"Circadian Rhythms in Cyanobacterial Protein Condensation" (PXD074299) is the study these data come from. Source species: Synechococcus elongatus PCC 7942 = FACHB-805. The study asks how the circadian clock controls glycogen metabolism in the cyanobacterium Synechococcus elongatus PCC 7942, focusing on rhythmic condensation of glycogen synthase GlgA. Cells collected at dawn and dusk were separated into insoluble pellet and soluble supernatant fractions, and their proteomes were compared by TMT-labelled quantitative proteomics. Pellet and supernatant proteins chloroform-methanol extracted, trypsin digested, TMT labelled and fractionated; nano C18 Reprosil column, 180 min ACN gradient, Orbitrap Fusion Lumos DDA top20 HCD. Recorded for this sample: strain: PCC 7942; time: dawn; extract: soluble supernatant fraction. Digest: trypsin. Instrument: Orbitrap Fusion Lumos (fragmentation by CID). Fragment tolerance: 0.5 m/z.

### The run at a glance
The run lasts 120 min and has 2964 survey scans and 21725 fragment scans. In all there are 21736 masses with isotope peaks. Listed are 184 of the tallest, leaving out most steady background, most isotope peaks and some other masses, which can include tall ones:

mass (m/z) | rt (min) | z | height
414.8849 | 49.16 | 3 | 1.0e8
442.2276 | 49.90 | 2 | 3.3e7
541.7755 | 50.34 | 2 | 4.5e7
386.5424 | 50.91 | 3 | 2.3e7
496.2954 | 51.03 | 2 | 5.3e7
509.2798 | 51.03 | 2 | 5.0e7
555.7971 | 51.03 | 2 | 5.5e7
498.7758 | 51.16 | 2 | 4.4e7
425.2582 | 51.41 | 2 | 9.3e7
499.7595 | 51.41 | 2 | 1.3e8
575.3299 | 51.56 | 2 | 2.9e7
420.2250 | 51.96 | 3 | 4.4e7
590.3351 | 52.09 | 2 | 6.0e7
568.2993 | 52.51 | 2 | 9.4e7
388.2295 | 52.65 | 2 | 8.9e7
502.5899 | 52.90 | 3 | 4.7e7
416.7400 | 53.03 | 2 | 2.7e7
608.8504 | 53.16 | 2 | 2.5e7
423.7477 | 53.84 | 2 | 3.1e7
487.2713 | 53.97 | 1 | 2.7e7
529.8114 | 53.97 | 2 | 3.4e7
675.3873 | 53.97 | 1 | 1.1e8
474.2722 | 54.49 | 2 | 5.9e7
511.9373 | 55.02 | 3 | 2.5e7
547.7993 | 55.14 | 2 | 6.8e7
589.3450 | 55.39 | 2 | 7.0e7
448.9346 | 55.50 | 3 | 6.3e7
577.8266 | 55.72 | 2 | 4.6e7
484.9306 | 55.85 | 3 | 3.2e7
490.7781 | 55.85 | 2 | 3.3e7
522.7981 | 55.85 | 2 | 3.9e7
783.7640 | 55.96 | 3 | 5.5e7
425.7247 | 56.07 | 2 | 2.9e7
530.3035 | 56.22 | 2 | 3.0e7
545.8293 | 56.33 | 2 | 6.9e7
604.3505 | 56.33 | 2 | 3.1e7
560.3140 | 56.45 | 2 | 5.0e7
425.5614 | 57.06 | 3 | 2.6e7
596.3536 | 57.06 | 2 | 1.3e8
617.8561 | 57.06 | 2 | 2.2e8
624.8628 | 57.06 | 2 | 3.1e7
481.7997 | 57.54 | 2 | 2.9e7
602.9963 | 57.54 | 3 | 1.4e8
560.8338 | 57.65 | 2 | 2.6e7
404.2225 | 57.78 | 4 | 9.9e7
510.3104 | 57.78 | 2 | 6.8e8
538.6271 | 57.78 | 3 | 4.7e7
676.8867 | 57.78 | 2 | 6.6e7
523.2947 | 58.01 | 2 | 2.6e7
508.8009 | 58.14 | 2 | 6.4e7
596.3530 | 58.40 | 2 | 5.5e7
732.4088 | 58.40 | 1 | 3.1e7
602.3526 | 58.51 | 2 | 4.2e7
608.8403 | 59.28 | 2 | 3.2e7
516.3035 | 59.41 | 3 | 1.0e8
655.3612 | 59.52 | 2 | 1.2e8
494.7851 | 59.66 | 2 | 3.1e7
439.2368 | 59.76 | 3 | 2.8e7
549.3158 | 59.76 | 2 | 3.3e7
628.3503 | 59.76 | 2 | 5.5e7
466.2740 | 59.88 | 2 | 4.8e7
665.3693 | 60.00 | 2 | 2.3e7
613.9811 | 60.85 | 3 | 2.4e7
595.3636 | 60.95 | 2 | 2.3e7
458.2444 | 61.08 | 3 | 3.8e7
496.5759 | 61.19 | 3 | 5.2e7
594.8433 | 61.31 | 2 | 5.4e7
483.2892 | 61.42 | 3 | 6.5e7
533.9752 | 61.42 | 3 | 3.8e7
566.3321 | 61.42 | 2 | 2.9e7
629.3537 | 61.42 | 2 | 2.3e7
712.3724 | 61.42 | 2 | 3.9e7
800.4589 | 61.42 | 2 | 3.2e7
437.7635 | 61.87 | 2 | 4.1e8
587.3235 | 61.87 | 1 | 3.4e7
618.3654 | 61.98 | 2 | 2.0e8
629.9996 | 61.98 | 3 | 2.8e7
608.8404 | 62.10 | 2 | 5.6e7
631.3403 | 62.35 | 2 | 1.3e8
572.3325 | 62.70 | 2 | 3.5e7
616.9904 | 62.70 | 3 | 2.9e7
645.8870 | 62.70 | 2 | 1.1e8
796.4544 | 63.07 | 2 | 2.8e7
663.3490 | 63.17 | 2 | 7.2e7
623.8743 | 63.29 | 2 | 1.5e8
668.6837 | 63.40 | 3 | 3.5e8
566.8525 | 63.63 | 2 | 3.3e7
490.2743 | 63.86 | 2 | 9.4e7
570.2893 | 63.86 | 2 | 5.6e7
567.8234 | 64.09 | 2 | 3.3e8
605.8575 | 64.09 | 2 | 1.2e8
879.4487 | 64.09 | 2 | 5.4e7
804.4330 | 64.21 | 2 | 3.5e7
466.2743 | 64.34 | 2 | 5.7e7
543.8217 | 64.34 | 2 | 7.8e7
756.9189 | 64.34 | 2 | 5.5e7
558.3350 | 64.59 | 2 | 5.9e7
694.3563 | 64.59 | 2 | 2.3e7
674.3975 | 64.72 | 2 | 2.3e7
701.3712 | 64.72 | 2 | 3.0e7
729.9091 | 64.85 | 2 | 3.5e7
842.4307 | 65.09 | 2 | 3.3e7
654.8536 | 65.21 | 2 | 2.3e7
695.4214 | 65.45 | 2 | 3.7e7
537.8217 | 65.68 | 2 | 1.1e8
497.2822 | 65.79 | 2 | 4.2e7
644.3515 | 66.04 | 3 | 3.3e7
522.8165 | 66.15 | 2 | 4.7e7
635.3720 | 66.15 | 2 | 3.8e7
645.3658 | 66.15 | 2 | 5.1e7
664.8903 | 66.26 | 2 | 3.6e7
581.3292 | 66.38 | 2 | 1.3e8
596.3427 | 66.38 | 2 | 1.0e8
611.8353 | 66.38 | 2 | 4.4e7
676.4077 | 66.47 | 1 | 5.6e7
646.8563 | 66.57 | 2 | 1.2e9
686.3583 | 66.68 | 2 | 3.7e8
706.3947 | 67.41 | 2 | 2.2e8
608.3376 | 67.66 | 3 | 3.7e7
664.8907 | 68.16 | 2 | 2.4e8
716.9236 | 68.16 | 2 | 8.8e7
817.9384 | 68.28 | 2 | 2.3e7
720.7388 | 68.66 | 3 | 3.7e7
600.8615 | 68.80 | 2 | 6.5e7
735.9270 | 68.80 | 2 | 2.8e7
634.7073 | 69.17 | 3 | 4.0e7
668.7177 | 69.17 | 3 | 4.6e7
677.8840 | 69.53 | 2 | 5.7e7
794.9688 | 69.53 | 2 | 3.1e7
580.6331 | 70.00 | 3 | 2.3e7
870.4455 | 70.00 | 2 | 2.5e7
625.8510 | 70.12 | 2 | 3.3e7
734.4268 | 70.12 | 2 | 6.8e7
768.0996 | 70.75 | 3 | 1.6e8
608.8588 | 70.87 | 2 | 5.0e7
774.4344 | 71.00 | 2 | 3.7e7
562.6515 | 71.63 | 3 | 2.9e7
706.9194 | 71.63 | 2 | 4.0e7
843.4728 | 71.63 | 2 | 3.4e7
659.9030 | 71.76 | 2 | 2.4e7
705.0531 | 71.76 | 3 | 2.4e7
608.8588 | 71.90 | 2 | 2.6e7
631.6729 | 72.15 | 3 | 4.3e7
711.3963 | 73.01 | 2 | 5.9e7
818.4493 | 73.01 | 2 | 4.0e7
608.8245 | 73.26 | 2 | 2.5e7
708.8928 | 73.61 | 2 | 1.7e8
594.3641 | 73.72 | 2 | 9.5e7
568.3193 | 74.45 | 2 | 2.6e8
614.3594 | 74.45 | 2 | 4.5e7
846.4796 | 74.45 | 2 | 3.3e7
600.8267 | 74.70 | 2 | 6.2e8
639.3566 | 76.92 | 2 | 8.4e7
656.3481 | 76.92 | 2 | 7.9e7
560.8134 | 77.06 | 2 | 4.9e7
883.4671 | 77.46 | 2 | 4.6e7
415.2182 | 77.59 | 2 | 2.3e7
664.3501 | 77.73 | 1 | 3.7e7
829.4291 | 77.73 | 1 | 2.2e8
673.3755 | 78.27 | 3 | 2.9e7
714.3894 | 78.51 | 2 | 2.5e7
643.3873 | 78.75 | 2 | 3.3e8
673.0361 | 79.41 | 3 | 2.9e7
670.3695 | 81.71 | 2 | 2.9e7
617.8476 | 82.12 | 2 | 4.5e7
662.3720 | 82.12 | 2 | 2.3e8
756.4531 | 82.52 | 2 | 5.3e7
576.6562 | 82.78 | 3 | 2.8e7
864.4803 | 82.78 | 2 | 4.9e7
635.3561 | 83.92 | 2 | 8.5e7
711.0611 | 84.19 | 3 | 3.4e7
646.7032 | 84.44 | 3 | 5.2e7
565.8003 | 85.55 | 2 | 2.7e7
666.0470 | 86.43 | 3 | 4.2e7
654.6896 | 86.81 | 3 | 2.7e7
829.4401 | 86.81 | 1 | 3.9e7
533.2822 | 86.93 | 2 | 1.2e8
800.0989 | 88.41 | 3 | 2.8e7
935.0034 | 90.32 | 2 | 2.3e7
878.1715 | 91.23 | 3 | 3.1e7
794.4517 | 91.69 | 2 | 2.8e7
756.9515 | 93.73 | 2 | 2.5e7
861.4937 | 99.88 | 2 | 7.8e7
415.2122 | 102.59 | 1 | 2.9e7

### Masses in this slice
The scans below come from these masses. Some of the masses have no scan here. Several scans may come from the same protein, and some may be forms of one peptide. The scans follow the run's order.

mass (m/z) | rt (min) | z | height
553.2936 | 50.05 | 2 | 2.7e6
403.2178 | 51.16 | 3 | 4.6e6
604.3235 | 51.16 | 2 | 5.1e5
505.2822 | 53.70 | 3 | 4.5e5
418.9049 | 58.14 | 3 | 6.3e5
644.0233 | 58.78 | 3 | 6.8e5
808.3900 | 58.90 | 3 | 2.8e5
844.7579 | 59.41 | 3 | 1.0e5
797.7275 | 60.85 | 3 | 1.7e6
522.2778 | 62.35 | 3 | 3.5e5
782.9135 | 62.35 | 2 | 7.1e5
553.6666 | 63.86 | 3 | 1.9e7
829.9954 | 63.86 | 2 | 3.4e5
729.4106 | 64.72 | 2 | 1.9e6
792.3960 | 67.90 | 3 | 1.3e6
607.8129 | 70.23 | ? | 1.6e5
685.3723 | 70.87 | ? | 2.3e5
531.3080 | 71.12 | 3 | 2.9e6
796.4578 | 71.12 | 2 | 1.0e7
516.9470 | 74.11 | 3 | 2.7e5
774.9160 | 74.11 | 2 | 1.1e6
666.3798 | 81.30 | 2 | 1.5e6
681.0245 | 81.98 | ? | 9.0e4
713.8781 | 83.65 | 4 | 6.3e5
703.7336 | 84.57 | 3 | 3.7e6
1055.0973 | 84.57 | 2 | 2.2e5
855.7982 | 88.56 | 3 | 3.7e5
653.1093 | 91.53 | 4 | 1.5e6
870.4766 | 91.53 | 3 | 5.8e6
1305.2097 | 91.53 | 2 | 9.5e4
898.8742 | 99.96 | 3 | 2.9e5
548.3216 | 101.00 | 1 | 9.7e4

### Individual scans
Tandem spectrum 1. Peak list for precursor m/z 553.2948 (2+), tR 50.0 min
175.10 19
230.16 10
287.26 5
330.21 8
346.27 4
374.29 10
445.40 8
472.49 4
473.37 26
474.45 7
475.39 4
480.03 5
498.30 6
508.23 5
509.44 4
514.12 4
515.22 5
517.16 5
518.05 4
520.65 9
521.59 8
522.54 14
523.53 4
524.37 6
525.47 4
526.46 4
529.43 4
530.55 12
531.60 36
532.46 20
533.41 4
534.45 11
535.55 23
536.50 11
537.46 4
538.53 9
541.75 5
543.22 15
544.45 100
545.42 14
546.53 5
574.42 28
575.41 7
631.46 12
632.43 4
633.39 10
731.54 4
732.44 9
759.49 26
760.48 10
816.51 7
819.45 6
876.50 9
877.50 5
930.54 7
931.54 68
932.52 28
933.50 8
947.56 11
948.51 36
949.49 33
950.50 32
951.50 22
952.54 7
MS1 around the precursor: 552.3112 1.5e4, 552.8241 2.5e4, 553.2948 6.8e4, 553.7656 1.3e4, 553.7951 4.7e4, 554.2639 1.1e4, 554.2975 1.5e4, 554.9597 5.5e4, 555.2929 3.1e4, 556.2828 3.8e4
Best match: [+229.1629]-GSVTGQGDR - 99%
Fragment matches:
175.10	y1
287.26	b1
330.21	y3-NH3
346.27	a2
374.29	b2
445.40	a3
473.37	b3
474.45	b3 isotope
515.22	y5-NH3
544.45	prec-H2O++
574.42	b4
575.41	b4 isotope
631.46	b5
632.43	b5 isotope
633.39	y6
731.54	a6
732.44	y7
759.49	b6
760.48	b6 isotope
816.51	b7
819.45	y8
931.54	b8
932.52	b8 isotope

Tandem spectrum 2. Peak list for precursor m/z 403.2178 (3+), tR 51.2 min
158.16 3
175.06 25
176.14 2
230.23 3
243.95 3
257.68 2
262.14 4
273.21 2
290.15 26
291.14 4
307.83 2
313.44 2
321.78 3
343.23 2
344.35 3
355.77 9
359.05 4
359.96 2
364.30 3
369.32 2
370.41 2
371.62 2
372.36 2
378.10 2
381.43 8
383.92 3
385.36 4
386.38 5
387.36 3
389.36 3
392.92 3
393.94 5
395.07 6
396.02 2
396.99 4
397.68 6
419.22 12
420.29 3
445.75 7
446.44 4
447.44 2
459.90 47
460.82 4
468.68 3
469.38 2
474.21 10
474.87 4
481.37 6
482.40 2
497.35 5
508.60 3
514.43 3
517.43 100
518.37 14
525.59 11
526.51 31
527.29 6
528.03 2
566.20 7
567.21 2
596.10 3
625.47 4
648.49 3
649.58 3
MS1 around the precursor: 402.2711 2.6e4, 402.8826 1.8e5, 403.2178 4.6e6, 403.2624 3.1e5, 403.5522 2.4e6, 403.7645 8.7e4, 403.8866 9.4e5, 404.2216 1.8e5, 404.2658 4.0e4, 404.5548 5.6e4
Best match: [+229.1629]-RQQFEDR - 99%
Fragment matches:
175.06	y1
290.15	y2
419.22	y3
420.29	y3 isotope
459.90	b5++
514.43	b2
517.43	b6++
566.20	y4
567.21	y4 isotope

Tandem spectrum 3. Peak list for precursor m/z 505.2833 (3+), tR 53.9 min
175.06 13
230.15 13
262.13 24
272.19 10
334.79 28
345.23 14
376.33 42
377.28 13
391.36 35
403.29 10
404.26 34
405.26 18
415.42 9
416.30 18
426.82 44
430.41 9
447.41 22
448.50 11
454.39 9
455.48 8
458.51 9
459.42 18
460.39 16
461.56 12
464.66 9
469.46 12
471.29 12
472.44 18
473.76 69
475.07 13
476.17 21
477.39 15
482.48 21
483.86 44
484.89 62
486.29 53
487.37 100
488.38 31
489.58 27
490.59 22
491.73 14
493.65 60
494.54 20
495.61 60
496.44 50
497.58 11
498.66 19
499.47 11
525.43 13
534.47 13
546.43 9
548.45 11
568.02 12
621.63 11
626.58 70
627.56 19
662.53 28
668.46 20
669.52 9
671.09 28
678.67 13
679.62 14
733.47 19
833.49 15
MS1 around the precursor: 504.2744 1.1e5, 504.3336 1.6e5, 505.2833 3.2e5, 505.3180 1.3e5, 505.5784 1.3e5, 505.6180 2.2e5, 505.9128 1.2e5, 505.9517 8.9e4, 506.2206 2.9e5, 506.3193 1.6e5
Best match: [+229.1629]-GEDHIANTAK[+229.1629] - 99%
Fragment matches:
334.79	b4++
376.33	y1
377.28	y1 isotope
391.36	b5++
416.30	b2
426.82	b6++
430.41	y2-NH3
447.41	y2
483.86	b7++
534.47	b8++
548.45	y3
662.53	y4
668.46	b4
669.52	b4 isotope
733.47	y5

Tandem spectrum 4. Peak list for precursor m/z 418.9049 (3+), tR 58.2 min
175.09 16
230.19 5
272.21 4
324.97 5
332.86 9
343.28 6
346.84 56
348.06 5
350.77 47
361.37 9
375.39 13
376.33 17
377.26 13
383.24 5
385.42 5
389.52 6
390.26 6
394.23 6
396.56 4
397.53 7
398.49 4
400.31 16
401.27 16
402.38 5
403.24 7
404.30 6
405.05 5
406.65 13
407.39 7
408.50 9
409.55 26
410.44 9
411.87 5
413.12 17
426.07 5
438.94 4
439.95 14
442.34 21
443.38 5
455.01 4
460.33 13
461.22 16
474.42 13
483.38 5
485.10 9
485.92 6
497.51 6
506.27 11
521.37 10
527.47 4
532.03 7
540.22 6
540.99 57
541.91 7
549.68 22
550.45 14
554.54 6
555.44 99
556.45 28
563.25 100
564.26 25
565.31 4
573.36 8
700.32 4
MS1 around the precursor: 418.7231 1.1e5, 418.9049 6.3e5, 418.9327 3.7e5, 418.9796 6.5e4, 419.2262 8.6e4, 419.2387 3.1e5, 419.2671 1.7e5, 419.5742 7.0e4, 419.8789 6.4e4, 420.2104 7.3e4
Best match: [+229.1629]-LVLHGESDR - 99%
Fragment matches:
175.09	y1
343.28	b1
346.84	b4++
350.77	y6++
375.39	b5++
407.39	y7++
413.12	prec-H2O+++
439.95	b6++
442.34	b2
443.38	b2 isotope
474.42	b7-H2O++
483.38	b7++
506.27	y4
527.47	a3
540.99	b8++
555.44	b3
556.45	b3 isotope
563.25	y5
564.26	y5 isotope
700.32	y6

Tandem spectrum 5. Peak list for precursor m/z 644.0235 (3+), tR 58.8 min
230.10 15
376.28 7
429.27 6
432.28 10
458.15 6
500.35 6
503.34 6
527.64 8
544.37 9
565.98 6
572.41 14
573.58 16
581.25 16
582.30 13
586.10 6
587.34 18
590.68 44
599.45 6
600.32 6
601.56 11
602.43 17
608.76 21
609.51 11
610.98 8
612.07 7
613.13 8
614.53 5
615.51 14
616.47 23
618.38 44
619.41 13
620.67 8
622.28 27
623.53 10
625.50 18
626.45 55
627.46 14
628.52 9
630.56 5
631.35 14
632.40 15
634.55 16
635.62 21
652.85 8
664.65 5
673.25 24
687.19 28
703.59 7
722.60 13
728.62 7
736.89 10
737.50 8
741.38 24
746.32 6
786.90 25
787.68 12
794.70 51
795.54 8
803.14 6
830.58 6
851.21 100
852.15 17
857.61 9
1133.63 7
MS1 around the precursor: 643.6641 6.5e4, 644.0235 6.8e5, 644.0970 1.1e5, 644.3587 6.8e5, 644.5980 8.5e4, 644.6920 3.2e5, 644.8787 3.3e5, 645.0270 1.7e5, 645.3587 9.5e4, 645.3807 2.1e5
Best match: TQLDQQAGQVDTLK[+229.1629]R - 99%
Fragment matches:
230.10	b2
458.15	b4
573.58	y8++
586.10	b5
608.76	y9++
634.55	b12-H2O++
673.25	y10++
736.89	y11++
746.32	y4
794.70	y12++
851.21	y13++

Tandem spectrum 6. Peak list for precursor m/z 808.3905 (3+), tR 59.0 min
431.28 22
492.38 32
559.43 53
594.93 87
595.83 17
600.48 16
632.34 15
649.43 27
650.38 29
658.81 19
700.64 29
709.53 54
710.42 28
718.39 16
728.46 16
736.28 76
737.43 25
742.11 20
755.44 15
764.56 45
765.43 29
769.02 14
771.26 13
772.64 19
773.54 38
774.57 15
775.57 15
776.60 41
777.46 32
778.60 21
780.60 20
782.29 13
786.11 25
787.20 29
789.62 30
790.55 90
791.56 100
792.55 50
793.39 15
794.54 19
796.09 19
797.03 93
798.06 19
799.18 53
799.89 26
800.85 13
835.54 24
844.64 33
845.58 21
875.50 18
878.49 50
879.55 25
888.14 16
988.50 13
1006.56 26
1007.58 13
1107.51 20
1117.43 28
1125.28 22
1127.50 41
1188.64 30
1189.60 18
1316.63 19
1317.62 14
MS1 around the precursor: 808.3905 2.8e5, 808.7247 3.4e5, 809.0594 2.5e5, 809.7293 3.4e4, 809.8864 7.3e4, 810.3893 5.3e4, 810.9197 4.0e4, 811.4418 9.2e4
Best match: [+229.1629]-IEQQM[+15.9949]NQAQTQAASW[+31.9898]QQR - 90%
Fragment matches:
431.28	y3
600.48	b3
632.34	y4-NH3
649.43	y4
658.81	b9++
709.53	b10++
728.46	b4
736.28	y5
737.43	y5 isotope
764.56	b11-H2O++
773.54	b11++
835.54	b13-H2O++
844.64	b13++
875.50	b5
878.49	y7
879.55	y7 isotope
888.14	b14++
1006.56	y8
1007.58	y8 isotope
1107.51	y9
1117.43	b7
1125.28	b17++
1188.64	b8
1189.60	b8 isotope
1316.63	b9
1317.62	b9 isotope

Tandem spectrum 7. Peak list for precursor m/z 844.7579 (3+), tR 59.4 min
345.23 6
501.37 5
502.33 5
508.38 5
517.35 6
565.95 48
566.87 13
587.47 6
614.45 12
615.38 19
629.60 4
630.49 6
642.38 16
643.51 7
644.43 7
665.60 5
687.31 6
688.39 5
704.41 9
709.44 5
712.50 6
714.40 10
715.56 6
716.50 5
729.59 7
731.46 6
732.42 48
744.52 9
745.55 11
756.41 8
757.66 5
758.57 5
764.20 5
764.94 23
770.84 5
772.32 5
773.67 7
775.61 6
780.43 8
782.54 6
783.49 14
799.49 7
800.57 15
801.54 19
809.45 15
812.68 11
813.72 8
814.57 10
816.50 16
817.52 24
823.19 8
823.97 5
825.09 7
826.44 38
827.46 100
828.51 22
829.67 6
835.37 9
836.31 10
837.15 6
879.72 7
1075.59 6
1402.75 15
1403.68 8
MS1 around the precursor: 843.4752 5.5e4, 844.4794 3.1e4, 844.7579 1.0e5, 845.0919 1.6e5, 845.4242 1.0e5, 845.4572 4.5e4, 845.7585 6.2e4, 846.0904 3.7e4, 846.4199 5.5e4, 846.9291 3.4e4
Best match: [+229.1629]-RIEQQMN[+0.9840]QAQTQAASWQQR - 95%
Fragment matches:
508.38	b6++
565.95	b7++
665.60	b9++
687.31	y5-NH3
704.41	y5
729.59	b10++
756.41	b4
825.09	y14++
835.37	b12-NH3++ or b12-H2O++
1075.59	y9
1402.75	y12
1403.68	y12 isotope

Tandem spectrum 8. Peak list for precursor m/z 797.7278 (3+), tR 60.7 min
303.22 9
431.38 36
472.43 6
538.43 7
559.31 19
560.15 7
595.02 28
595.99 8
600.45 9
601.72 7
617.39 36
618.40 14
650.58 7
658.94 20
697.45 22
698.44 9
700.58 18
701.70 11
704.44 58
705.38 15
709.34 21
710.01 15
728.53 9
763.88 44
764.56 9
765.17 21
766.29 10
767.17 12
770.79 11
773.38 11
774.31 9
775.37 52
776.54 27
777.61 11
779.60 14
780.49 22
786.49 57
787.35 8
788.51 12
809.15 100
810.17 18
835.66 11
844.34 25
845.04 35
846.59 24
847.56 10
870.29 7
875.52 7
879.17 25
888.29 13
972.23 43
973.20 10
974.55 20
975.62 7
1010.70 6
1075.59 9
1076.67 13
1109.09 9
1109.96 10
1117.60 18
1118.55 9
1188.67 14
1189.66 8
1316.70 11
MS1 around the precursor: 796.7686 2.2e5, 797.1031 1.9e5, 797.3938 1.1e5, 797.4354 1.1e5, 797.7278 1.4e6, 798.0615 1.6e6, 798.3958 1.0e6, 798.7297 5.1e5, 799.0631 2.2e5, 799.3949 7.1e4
Compared with scan 6, this peptide measures about 31.99 Da lighter. Recurring here: that scan's b8, b9, b9++, b10++, b11++, b13++, b14++ and y3. Moved by the same mass, divided by the ion's charge: scan 6's b17++ to 1109.09, y4 to 617.39, y5 to 704.44, y7 to 846.59, y8 to 974.55.
Best match: [+229.1629]-IEQQM[+15.9949]NQAQTQAASWQQR - 99%
Fragment matches:
303.22	y2
431.38	y3
472.43	b2
538.43	y9++
600.45	b3
617.39	y4
618.40	y4 isotope
658.94	b9++
700.58	b10-H2O++ or a4
704.44	y5
705.38	y5 isotope
709.34	b10++
728.53	b4
764.56	b11-H2O++
773.38	b11++
775.37	y6
776.54	y6 isotope
809.15	b12++
835.66	b13-H2O++
844.34	b13++
846.59	y7
875.52	b5
879.17	b14-H2O++
888.29	b14++
972.23	b15-H2O++
974.55	y8
975.62	y8 isotope
1075.59	y9
1109.09	b17++
1117.60	b7
1118.55	b7 isotope
1188.67	b8
1189.66	b8 isotope
1316.70	b9

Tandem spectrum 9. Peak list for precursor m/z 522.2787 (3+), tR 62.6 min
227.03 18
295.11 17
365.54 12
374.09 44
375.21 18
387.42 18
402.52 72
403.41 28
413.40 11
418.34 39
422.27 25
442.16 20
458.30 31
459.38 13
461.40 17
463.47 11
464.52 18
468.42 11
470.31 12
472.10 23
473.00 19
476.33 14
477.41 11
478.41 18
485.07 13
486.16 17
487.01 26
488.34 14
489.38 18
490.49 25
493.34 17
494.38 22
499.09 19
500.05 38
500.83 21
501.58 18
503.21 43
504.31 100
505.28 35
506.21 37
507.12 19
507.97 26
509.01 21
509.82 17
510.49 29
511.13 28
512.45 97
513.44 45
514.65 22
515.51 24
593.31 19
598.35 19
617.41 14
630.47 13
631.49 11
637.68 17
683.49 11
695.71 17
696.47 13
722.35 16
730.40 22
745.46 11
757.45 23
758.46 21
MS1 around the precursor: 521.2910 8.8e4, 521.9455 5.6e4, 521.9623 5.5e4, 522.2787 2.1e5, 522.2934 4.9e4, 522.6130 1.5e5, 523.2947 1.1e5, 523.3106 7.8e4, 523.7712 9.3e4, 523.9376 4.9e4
Best match: [+229.1629]-TQSALLEAM[+15.9949]AER - 99%
Fragment matches:
418.34	y7++
422.27	b6++
487.01	b7++
510.49	y9++
593.31	y5
617.41	b4
722.35	y6
730.40	b5

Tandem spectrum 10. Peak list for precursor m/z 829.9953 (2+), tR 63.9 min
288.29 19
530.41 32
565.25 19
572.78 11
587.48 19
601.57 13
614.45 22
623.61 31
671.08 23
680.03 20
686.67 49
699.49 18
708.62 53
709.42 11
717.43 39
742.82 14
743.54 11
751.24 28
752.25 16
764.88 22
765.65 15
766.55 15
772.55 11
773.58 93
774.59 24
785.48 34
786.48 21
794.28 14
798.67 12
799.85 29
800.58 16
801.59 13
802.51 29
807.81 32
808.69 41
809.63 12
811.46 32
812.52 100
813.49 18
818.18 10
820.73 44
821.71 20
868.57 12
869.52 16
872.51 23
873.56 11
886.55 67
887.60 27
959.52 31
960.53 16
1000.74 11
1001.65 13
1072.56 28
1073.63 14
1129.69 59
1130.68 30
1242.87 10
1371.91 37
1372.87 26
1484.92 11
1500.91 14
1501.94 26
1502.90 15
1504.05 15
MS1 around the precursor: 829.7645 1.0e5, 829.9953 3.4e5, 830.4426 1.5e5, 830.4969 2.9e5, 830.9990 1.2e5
Best match: [+229.1629]-K[+229.1629]ADQVELEIR - 99%
Fragment matches:
288.29	y2
530.41	y4
587.48	b1
686.67	b8++
773.58	b3
774.59	b3 isotope
820.73	prec-H2O++
868.57	y7-H2O
869.52	y7-NH3
886.55	y7
887.60	y7 isotope
1000.74	b5
1001.65	y8
1072.56	y9
1073.63	y9 isotope
1129.69	b6
1130.68	b6 isotope
1242.87	b7
1371.91	b8
1372.87	b8 isotope
1484.92	b9

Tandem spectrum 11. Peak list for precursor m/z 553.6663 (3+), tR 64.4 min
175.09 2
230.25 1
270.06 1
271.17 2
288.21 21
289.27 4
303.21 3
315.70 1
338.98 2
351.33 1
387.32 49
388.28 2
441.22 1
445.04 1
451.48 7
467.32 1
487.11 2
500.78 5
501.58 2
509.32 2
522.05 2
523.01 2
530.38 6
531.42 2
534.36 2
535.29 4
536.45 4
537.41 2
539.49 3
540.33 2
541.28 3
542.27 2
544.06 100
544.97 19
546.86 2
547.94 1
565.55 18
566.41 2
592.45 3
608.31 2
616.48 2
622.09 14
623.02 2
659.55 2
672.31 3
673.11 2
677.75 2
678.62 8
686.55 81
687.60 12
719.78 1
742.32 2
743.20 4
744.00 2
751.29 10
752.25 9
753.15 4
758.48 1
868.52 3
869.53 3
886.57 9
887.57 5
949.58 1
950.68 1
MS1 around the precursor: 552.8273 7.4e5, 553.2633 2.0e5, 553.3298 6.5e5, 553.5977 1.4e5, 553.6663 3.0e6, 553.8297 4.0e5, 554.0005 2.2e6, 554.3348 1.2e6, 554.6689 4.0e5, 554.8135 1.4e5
The same neutral mass as scan 10, at another charge and at about the same time. The peaks in common include scan 10's b8++, y2, y4 and y7.
Best match: [+229.1629]-K[+229.1629]ADQVELEIR - 99%
Fragment matches:
175.09	y1
271.17	y2-NH3
288.21	y2
387.32	b3++
451.48	b4++
500.78	b5++
530.38	y4
531.42	y4 isotope
565.55	b6++
622.09	b7++
686.55	b8++
743.20	b9++
868.52	y7-H2O
886.57	y7
887.57	y7 isotope

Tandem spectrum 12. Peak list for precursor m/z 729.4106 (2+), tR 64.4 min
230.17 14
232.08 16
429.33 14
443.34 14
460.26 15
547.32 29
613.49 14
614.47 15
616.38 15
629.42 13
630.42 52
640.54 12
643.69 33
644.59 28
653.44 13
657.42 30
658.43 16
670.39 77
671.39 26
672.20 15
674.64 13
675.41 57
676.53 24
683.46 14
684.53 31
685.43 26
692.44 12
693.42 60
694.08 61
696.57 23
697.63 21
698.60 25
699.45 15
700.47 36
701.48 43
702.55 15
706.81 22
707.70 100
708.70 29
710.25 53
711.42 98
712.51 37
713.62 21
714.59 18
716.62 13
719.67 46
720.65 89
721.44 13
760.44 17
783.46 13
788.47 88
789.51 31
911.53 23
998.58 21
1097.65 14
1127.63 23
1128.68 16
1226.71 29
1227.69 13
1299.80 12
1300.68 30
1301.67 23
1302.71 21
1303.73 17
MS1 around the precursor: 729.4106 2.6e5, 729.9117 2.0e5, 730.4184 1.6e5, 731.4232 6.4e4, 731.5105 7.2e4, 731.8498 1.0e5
Best match: [+229.1629]-TSEQIPIVEGR - 99%
Fragment matches:
232.08	y2
460.26	y4
547.32	b3
657.42	b4-H2O
670.39	y6
671.39	y6 isotope
675.41	b4
676.53	b4 isotope
720.65	prec-H2O++
760.44	a5
783.46	y7
788.47	b5
789.51	b5 isotope
911.53	y8
998.58	b7
1097.65	b8
1127.63	y10
1128.68	y10 isotope
1226.71	b9
1227.69	b9 isotope

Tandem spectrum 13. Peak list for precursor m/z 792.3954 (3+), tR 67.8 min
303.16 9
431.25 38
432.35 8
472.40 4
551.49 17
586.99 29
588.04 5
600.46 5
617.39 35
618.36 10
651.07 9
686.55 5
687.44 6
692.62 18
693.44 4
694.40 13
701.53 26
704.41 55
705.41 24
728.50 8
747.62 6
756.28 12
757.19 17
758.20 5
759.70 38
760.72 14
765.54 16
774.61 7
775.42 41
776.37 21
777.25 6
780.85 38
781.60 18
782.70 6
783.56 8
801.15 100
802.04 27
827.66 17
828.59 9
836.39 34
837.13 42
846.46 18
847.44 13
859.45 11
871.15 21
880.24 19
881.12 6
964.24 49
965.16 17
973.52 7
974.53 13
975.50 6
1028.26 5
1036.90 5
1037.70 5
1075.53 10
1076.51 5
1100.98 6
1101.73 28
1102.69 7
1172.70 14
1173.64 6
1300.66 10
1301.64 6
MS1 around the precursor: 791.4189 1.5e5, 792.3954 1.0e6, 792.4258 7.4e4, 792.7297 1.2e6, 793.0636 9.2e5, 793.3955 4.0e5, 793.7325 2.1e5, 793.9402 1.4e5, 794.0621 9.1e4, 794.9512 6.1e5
Compared with scan 8, this peptide measures about 16.00 Da lighter. The peaks in common include scan 8's y2, y3, y4, y5, y6, y7, y8 and y9. Moved by the same mass, divided by the ion's charge: scan 8's b5 to 859.45, b8 to 1172.70, b9 to 1300.66, b9++ to 651.07, b10++ to 701.53.
Best match: [+229.1629]-IEQQMNQAQTQAASWQQR - 99%
Fragment matches:
303.16	y2
431.25	y3
432.35	y3 isotope
472.40	b2
551.49	b7++
600.46	b3
617.39	y4
618.36	y4 isotope
651.07	b9++
687.44	y5-NH3
692.62	b10-H2O++
701.53	b10++
704.41	y5
705.41	y5 isotope
728.50	b4
765.54	b11++
775.42	y6
776.37	y6 isotope
801.15	b12++
827.66	b13-H2O++
836.39	b13++
846.46	y7
847.44	y7 isotope
859.45	b5
871.15	b14-H2O++
880.24	b14++
964.24	b15-H2O++
973.52	b6
974.53	y8
975.50	y8 isotope
1028.26	b16-H2O++
1075.53	y9
1076.51	y9 isotope
1100.98	b17++
1172.70	b8
1173.64	b8 isotope
1300.66	b9
1301.64	b9 isotope

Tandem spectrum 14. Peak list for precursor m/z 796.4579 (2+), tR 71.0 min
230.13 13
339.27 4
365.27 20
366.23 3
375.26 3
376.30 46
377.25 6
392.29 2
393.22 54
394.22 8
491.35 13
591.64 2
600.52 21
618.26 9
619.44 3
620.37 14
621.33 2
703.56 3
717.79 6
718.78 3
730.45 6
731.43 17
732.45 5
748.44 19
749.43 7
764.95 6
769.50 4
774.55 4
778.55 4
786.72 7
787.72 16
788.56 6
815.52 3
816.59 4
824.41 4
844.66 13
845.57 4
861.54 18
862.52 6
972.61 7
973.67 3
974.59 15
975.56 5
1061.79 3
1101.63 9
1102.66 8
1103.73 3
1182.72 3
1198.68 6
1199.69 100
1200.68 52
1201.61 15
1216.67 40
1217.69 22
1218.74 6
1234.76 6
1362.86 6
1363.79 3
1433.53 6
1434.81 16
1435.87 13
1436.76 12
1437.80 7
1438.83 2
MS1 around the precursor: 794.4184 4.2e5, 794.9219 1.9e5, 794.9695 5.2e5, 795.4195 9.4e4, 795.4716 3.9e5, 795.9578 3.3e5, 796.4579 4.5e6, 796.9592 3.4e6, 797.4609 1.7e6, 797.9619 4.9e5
Best match: [+229.1629]-YPQLLQEDK[+229.1629] - 99%
Fragment matches:
365.27	a1
376.30	y1
377.25	y1 isotope
393.22	b1
394.22	b1 isotope
491.35	y2
600.52	y8++
618.26	b3
619.44	b3 isotope
620.37	y3
621.33	y3 isotope
730.45	y4-H2O
731.43	b4
732.45	b4 isotope
748.44	y4
749.43	y4 isotope
787.72	prec-H2O++
816.59	a5
844.66	b5
845.57	b5 isotope
861.54	y5
862.52	y5 isotope
972.61	b6
973.67	b6 isotope
974.59	y6
975.56	y6 isotope
1101.63	b7
1182.72	y8-NH3
1198.68	b8-H2O
1199.69	y8
1200.68	y8 isotope
1216.67	b8
1217.69	b8 isotope

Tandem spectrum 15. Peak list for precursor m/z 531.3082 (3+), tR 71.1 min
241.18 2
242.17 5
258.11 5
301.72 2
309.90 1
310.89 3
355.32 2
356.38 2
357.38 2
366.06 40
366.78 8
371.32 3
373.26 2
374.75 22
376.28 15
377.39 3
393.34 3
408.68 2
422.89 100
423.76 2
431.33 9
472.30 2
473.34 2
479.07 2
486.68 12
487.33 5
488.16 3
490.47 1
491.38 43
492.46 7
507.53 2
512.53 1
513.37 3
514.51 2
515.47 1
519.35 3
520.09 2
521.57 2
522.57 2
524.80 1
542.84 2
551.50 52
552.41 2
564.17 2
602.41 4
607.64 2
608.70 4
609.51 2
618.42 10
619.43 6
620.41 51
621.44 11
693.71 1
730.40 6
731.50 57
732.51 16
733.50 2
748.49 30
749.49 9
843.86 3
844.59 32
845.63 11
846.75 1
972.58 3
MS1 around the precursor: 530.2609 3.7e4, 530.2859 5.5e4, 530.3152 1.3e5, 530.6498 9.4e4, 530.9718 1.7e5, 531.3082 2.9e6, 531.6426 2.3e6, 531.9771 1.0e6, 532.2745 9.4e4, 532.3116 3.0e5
The same neutral mass as scan 14, in a different charge state and at about the same time. The peaks in common include scan 14's b3, b4, b5, b6, y1, y2, y3 and y4.
Best match: [+229.1629]-YPQLLQEDK[+229.1629] - 99%
Fragment matches:
366.06	b4++ or y4-H2O++
374.75	y4++
376.28	y1
377.39	y1 isotope
393.34	b1
422.89	b5++
431.33	y5++
486.68	b6++
491.38	y2
492.46	y2 isotope
551.50	b7++
602.41	y3-H2O
618.42	b3
620.41	y3
621.44	y3 isotope
731.50	b4
732.51	b4 isotope
748.49	y4
749.49	y4 isotope
844.59	b5
845.63	b5 isotope
972.58	b6

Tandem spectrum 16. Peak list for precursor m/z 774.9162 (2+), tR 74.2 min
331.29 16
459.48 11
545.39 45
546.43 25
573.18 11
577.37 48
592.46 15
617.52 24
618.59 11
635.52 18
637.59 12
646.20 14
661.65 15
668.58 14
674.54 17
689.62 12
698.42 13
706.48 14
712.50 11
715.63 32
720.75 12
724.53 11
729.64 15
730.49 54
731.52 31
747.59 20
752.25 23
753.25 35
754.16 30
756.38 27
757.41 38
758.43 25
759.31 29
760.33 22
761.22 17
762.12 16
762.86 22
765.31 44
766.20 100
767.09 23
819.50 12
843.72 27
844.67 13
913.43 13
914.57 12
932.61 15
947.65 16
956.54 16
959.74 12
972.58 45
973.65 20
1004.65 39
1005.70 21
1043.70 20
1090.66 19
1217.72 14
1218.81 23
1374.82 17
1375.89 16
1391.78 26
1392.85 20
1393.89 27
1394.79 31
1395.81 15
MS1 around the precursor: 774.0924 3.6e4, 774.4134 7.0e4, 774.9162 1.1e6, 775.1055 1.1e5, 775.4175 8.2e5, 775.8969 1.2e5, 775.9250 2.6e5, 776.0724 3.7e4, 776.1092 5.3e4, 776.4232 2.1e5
Against scan 9, this peptide measures about 16.00 Da lighter. Shared peaks include that scan's b4 and b5. Shifted by that mass: scan 9's y5 to 577.37, y6 to 706.48.
Best match: [+229.1629]-TQSALLEAMAER - 99%
Fragment matches:
331.29	b1
459.48	b2
577.37	y5
617.52	b4
618.59	b4 isotope
706.48	y6
712.50	b5-H2O
730.49	b5
731.52	b5 isotope
766.20	prec-H2O++
819.50	y7
843.72	b6
844.67	b6 isotope
932.61	y8
972.58	b7
973.65	b7 isotope
1043.70	b8
1090.66	y10
1218.81	y11
1374.82	b11
1375.89	b11 isotope

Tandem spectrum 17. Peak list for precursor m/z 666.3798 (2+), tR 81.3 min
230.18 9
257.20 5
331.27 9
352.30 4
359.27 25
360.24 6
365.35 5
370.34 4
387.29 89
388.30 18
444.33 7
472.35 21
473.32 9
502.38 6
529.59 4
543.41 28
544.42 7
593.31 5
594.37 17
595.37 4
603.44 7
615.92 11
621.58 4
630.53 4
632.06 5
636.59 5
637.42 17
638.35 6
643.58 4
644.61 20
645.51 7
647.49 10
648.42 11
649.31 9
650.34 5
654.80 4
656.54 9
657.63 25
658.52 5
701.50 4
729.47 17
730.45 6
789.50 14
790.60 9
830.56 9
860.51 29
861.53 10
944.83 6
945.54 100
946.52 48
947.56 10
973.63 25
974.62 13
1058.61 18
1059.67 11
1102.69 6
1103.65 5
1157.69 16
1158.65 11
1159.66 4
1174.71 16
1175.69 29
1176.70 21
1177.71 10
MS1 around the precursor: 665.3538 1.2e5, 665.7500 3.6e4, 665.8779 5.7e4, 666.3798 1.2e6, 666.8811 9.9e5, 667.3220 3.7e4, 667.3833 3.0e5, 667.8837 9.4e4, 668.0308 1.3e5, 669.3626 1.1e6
Best match: [+229.1629]-EIAWTDLVR - 99%
Fragment matches:
257.20	y2-NH3
331.27	a1
359.27	b1
360.24	b1 isotope
370.34	y3-NH3
387.29	y3
388.30	y3 isotope
444.33	a2
472.35	b2
473.32	b2 isotope
502.38	y4
543.41	b3
544.42	b3 isotope
603.44	y5
657.63	prec-H2O++
701.50	a4
729.47	b4
730.45	b4 isotope
789.50	y6
790.60	y6 isotope
830.56	b5
860.51	y7
861.53	y7 isotope
945.54	b6
946.52	b6 isotope
973.63	y8
974.62	y8 isotope
1058.61	b7
1059.67	b7 isotope
1157.69	b8
1158.65	b8 isotope

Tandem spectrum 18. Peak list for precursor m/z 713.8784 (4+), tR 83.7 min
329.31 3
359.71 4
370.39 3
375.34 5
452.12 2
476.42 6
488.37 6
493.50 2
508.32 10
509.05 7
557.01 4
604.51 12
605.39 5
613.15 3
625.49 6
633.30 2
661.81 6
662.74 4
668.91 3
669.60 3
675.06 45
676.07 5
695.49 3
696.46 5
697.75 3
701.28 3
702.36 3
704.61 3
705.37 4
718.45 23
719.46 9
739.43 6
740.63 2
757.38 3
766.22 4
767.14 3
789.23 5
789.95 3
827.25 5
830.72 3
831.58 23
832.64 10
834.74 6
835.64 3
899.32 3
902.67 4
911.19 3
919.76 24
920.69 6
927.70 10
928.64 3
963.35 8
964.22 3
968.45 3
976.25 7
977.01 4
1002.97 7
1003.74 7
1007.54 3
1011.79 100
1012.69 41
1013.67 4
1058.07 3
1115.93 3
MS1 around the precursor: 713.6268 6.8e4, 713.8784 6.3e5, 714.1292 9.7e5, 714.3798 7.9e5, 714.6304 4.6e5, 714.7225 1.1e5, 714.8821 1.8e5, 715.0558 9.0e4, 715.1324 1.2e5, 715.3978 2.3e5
Best match: [+229.1629]-VFQNLPAGEHLSAEDLYNHLLSR - 99%
Fragment matches:
329.31	b1
375.34	y3
476.42	b2
488.37	y4
508.32	y8++
604.51	b3
605.39	b3 isotope
625.49	y5
675.06	y18+++
718.45	b4 or b11++
739.43	y6
740.63	y6 isotope
831.58	b5
832.64	b5 isotope
902.67	y7
919.76	b15++
927.70	y16++
963.35	y17++
976.25	b16++
1011.79	y18++

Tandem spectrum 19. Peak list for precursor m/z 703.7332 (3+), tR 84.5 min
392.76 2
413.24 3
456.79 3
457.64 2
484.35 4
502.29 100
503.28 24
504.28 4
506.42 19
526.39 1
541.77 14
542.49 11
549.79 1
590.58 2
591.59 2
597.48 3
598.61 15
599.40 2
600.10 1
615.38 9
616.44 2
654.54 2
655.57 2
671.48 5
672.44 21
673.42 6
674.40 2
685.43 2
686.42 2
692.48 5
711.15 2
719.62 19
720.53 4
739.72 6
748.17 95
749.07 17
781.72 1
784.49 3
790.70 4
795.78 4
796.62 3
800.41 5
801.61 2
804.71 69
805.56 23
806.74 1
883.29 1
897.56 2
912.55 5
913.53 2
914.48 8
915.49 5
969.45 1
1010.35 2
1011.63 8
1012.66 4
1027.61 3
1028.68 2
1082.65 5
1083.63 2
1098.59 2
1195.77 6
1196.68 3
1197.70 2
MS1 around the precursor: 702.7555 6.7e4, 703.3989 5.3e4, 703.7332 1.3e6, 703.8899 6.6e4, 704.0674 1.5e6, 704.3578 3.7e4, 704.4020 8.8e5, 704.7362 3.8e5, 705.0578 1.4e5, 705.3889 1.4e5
Best match: [+229.1629]-VNEVLQVAINQGLPTER - 99%
Fragment matches:
484.35	y4-H2O
502.29	y4
503.28	y4 isotope
506.42	b7++
541.77	b8++
598.61	b9++
615.38	y5
616.44	y5 isotope
655.57	b10++
671.48	b4
672.44	y6
673.42	y6 isotope
719.62	b11++
748.17	b12++
784.49	b5
800.41	y7
801.61	y7 isotope
804.71	b13++
912.55	b6
913.53	b6 isotope
914.48	y8
915.49	y8 isotope
1011.63	b7
1012.66	b7 isotope
1027.61	y9
1028.68	y9 isotope
1082.65	b8
1083.63	b8 isotope
1098.59	y10
1195.77	b9
1196.68	b9 isotope

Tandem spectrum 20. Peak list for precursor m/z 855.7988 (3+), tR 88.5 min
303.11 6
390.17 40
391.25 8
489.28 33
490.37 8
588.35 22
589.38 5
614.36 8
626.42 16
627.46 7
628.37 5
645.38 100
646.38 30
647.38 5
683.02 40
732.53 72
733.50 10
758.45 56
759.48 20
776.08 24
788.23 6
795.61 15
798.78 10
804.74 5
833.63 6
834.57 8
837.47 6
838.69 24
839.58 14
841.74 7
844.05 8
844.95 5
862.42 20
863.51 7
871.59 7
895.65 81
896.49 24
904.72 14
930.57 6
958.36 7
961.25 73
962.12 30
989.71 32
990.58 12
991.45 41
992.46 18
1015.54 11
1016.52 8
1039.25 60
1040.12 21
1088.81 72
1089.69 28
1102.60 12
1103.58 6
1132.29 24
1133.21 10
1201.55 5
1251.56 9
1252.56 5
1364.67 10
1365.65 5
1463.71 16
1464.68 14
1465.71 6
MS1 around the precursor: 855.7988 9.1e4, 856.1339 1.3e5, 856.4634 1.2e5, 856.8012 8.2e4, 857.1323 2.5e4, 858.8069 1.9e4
Best match: [+229.1629]-LSEM[+15.9949]GVEPYLVSGSLIGVVSQR - 99%
Fragment matches:
303.11	y2
390.17	y3
391.25	y3 isotope
489.28	y4
490.37	y4 isotope
588.35	y5
589.38	y5 isotope
626.42	b9++
645.38	y6
646.38	y6 isotope
683.02	b10++
732.53	b11++
758.45	y7
759.48	y7 isotope
776.08	b12++
788.23	y15++
795.61	b13-H2O++
862.42	b6
863.51	b6 isotope
871.59	y8
895.65	b15-H2O++
904.72	b15++
930.57	y18++
961.25	b16++
989.71	b17++
991.45	b7
992.46	b7 isotope
1015.54	y10
1016.52	y10 isotope
1039.25	b18++
1088.81	b19++
1102.60	y11
1103.58	y11 isotope
1132.29	b20++
1201.55	y12
1251.56	b9
1252.56	b9 isotope
1364.67	b10
1365.65	b10 isotope
1463.71	b11
1464.68	b11 isotope

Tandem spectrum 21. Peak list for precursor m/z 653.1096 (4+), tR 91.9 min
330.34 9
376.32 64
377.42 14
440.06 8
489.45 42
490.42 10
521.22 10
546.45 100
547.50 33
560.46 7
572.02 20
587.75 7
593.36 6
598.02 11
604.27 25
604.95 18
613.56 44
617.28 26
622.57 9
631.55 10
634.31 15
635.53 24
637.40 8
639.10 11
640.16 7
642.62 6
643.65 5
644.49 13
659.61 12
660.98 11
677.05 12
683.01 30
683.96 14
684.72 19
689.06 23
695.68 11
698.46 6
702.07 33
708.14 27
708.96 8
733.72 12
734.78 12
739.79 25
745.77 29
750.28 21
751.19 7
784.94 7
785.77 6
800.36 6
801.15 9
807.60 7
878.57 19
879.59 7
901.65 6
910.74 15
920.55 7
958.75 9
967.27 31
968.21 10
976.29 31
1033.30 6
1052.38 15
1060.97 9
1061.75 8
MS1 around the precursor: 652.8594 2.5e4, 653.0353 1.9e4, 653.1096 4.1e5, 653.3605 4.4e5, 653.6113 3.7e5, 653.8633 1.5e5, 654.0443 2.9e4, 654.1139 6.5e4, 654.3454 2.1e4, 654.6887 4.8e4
Best match: [+229.1629]-ADIDYAYTTATTTYGILGIK[+229.1629] - 99%
Fragment matches:
330.34	y4++
376.32	y1
377.42	y1 isotope
489.45	y2
490.42	y2 isotope
546.45	y3
547.50	y3 isotope
598.02	y9++
642.62	y4-NH3
644.49	b4
659.61	y4
784.94	y13++
800.36	b13-H2O++
807.60	b5
878.57	b6
879.59	b6 isotope
910.74	b15-H2O++
967.27	b16-H2O++
976.29	b16++
1060.97	b18++

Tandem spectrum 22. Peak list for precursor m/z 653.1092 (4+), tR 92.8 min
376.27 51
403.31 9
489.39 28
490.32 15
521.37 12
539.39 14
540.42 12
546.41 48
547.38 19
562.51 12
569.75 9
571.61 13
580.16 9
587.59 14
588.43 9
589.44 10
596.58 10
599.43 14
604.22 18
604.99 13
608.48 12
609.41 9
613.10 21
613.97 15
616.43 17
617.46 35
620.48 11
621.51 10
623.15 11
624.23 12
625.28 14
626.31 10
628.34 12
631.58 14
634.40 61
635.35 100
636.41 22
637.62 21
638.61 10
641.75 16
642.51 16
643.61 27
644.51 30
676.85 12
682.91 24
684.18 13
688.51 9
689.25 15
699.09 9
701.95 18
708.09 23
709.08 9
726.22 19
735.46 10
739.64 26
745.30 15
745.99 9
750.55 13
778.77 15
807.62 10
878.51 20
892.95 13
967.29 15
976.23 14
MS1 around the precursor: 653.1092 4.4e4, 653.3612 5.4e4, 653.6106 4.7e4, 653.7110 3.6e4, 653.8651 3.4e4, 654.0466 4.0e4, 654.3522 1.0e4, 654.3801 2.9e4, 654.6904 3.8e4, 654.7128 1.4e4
Same precursor as scan 21. Shared peaks include scan 21's b4, b6, b16++, y1, y2 and y3.
Best match: [+229.1629]-ADIDYAYTTATTTYGILGIK[+229.1629] - 90%
Fragment matches:
376.27	y1
489.39	y2
546.41	y3
547.38	y3 isotope
644.51	b4
684.18	y11++
878.51	b6
976.23	b16++

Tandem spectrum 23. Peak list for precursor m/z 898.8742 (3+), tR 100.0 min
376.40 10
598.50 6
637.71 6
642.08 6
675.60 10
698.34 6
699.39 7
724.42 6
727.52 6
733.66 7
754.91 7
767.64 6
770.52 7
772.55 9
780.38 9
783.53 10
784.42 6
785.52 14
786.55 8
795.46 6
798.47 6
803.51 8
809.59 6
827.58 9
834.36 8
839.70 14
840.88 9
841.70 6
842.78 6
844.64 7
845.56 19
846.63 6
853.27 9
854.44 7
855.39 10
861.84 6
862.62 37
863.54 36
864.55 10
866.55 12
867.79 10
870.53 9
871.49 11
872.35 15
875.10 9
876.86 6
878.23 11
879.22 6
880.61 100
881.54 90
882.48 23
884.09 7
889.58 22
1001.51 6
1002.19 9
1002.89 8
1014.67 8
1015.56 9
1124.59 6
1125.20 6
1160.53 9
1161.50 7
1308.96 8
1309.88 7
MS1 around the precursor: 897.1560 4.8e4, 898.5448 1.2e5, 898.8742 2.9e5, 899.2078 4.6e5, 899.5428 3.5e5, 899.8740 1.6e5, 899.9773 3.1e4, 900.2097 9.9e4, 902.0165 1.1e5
Best match: [+229.1629]-AVLQQILEALPSEALTLEVAK[+229.1629] - 90%
Fragment matches:
376.40	y1
675.60	y4
770.52	y5-H2O
871.49	y6-H2O
889.58	y6
1002.89	y7
1160.53	b20++
1308.96	b10
1309.88	b10 isotope

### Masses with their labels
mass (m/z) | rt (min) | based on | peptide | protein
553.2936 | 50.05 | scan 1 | [+229.1629]-GSVTGQGDR | MoxR protein-like (Q31M10)
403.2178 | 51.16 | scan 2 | [+229.1629]-RQQFEDR | rpsC
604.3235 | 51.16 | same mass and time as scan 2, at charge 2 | [+229.1629]-RQQFEDR | rpsC
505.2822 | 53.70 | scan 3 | [+229.1629]-GEDHIANTAK[+229.1629] | gltX
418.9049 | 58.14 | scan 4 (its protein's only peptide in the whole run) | [+229.1629]-LVLHGESDR | Alpha/beta hydrolase (Q31SA9) (rests on one peptide)
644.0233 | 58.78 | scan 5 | TQLDQQAGQVDTLK[+229.1629]R | Membrane-associated 30 kD protein-like (Q31Q43)
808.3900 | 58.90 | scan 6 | [+229.1629]-IEQQM[+15.9949]NQAQTQAASW[+31.9898]QQR | Membrane-associated 30 kD protein-like (Q31Q43)
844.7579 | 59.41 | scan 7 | [+229.1629]-RIEQQMN[+0.9840]QAQTQAASWQQR | Membrane-associated 30 kD protein-like (Q31Q43)
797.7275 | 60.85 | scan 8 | [+229.1629]-IEQQM[+15.9949]NQAQTQAASWQQR | Membrane-associated 30 kD protein-like (Q31Q43)
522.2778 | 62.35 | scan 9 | [+229.1629]-TQSALLEAM[+15.9949]AER | MoxR protein-like (Q31M10)
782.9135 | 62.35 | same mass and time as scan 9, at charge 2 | [+229.1629]-TQSALLEAM[+15.9949]AER | MoxR protein-like (Q31M10)
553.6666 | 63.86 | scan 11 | [+229.1629]-K[+229.1629]ADQVELEIR | rpsC
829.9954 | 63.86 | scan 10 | [+229.1629]-K[+229.1629]ADQVELEIR | rpsC
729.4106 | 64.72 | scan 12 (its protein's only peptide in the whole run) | [+229.1629]-TSEQIPIVEGR | YjbQ family protein (Q31S59) (rests on one peptide)
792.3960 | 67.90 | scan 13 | [+229.1629]-IEQQMNQAQTQAASWQQR | Membrane-associated 30 kD protein-like (Q31Q43)
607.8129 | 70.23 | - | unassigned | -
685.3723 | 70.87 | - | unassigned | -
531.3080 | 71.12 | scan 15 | [+229.1629]-YPQLLQEDK[+229.1629] | rpsC
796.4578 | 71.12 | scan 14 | [+229.1629]-YPQLLQEDK[+229.1629] | rpsC
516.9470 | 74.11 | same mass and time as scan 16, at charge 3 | [+229.1629]-TQSALLEAMAER | MoxR protein-like (Q31M10)
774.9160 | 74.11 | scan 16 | [+229.1629]-TQSALLEAMAER | MoxR protein-like (Q31M10)
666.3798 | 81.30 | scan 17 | [+229.1629]-EIAWTDLVR | gltX
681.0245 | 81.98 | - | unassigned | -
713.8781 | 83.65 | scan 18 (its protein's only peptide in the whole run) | [+229.1629]-VFQNLPAGEHLSAEDLYNHLLSR | fur (rests on one peptide)
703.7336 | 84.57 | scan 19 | [+229.1629]-VNEVLQVAINQGLPTER | ATPase (Q31LG8)
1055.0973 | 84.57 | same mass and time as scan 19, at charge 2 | [+229.1629]-VNEVLQVAINQGLPTER | ATPase (Q31LG8)
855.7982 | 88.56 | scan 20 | [+229.1629]-LSEM[+15.9949]GVEPYLVSGSLIGVVSQR | ATPase (Q31LG8)
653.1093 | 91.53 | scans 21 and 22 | [+229.1629]-ADIDYAYTTATTTYGILGIK[+229.1629] | rpsC
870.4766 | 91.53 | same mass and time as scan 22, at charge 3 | [+229.1629]-ADIDYAYTTATTTYGILGIK[+229.1629] | rpsC
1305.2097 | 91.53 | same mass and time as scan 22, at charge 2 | [+229.1629]-ADIDYAYTTATTTYGILGIK[+229.1629] | rpsC
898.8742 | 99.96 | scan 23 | [+229.1629]-AVLQQILEALPSEALTLEVAK[+229.1629] | gltX
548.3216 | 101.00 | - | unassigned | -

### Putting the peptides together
- Scans 1, 9 and 16: 2 peptides of MoxR protein-like (Synpcc7942_1879, Q31M10). These scans cover residues 120-131 and 290-298 of its 312 residues.
- Scans 2, 10, 11, 14, 15, 21 and 22: 4 peptides of Small ribosomal subunit protein uS3 (rpsC, Q31L13). These scans cover residues 29-37, 60-69, 183-202 and 234-240 of its 244 residues.
- Scans 3, 17 and 23: 3 peptides of Glutamate--tRNA ligase (gltX, Q8L1E5). These scans cover residues 154-162, 211-220 and 401-421 of its 481 residues.
- Scans 5, 6, 7, 8 and 13: 3 peptides of Membrane-associated 30 kD protein-like (Synpcc7942_0794, Q31Q43). These scans cover residues 56-74 and 106-120 of its 257 residues.
- Scans 19 and 20: 2 peptides of ATPase (Synpcc7942_2071, Q31LG8). These scans cover residues 474-495 and 571-587 of its 666 residues.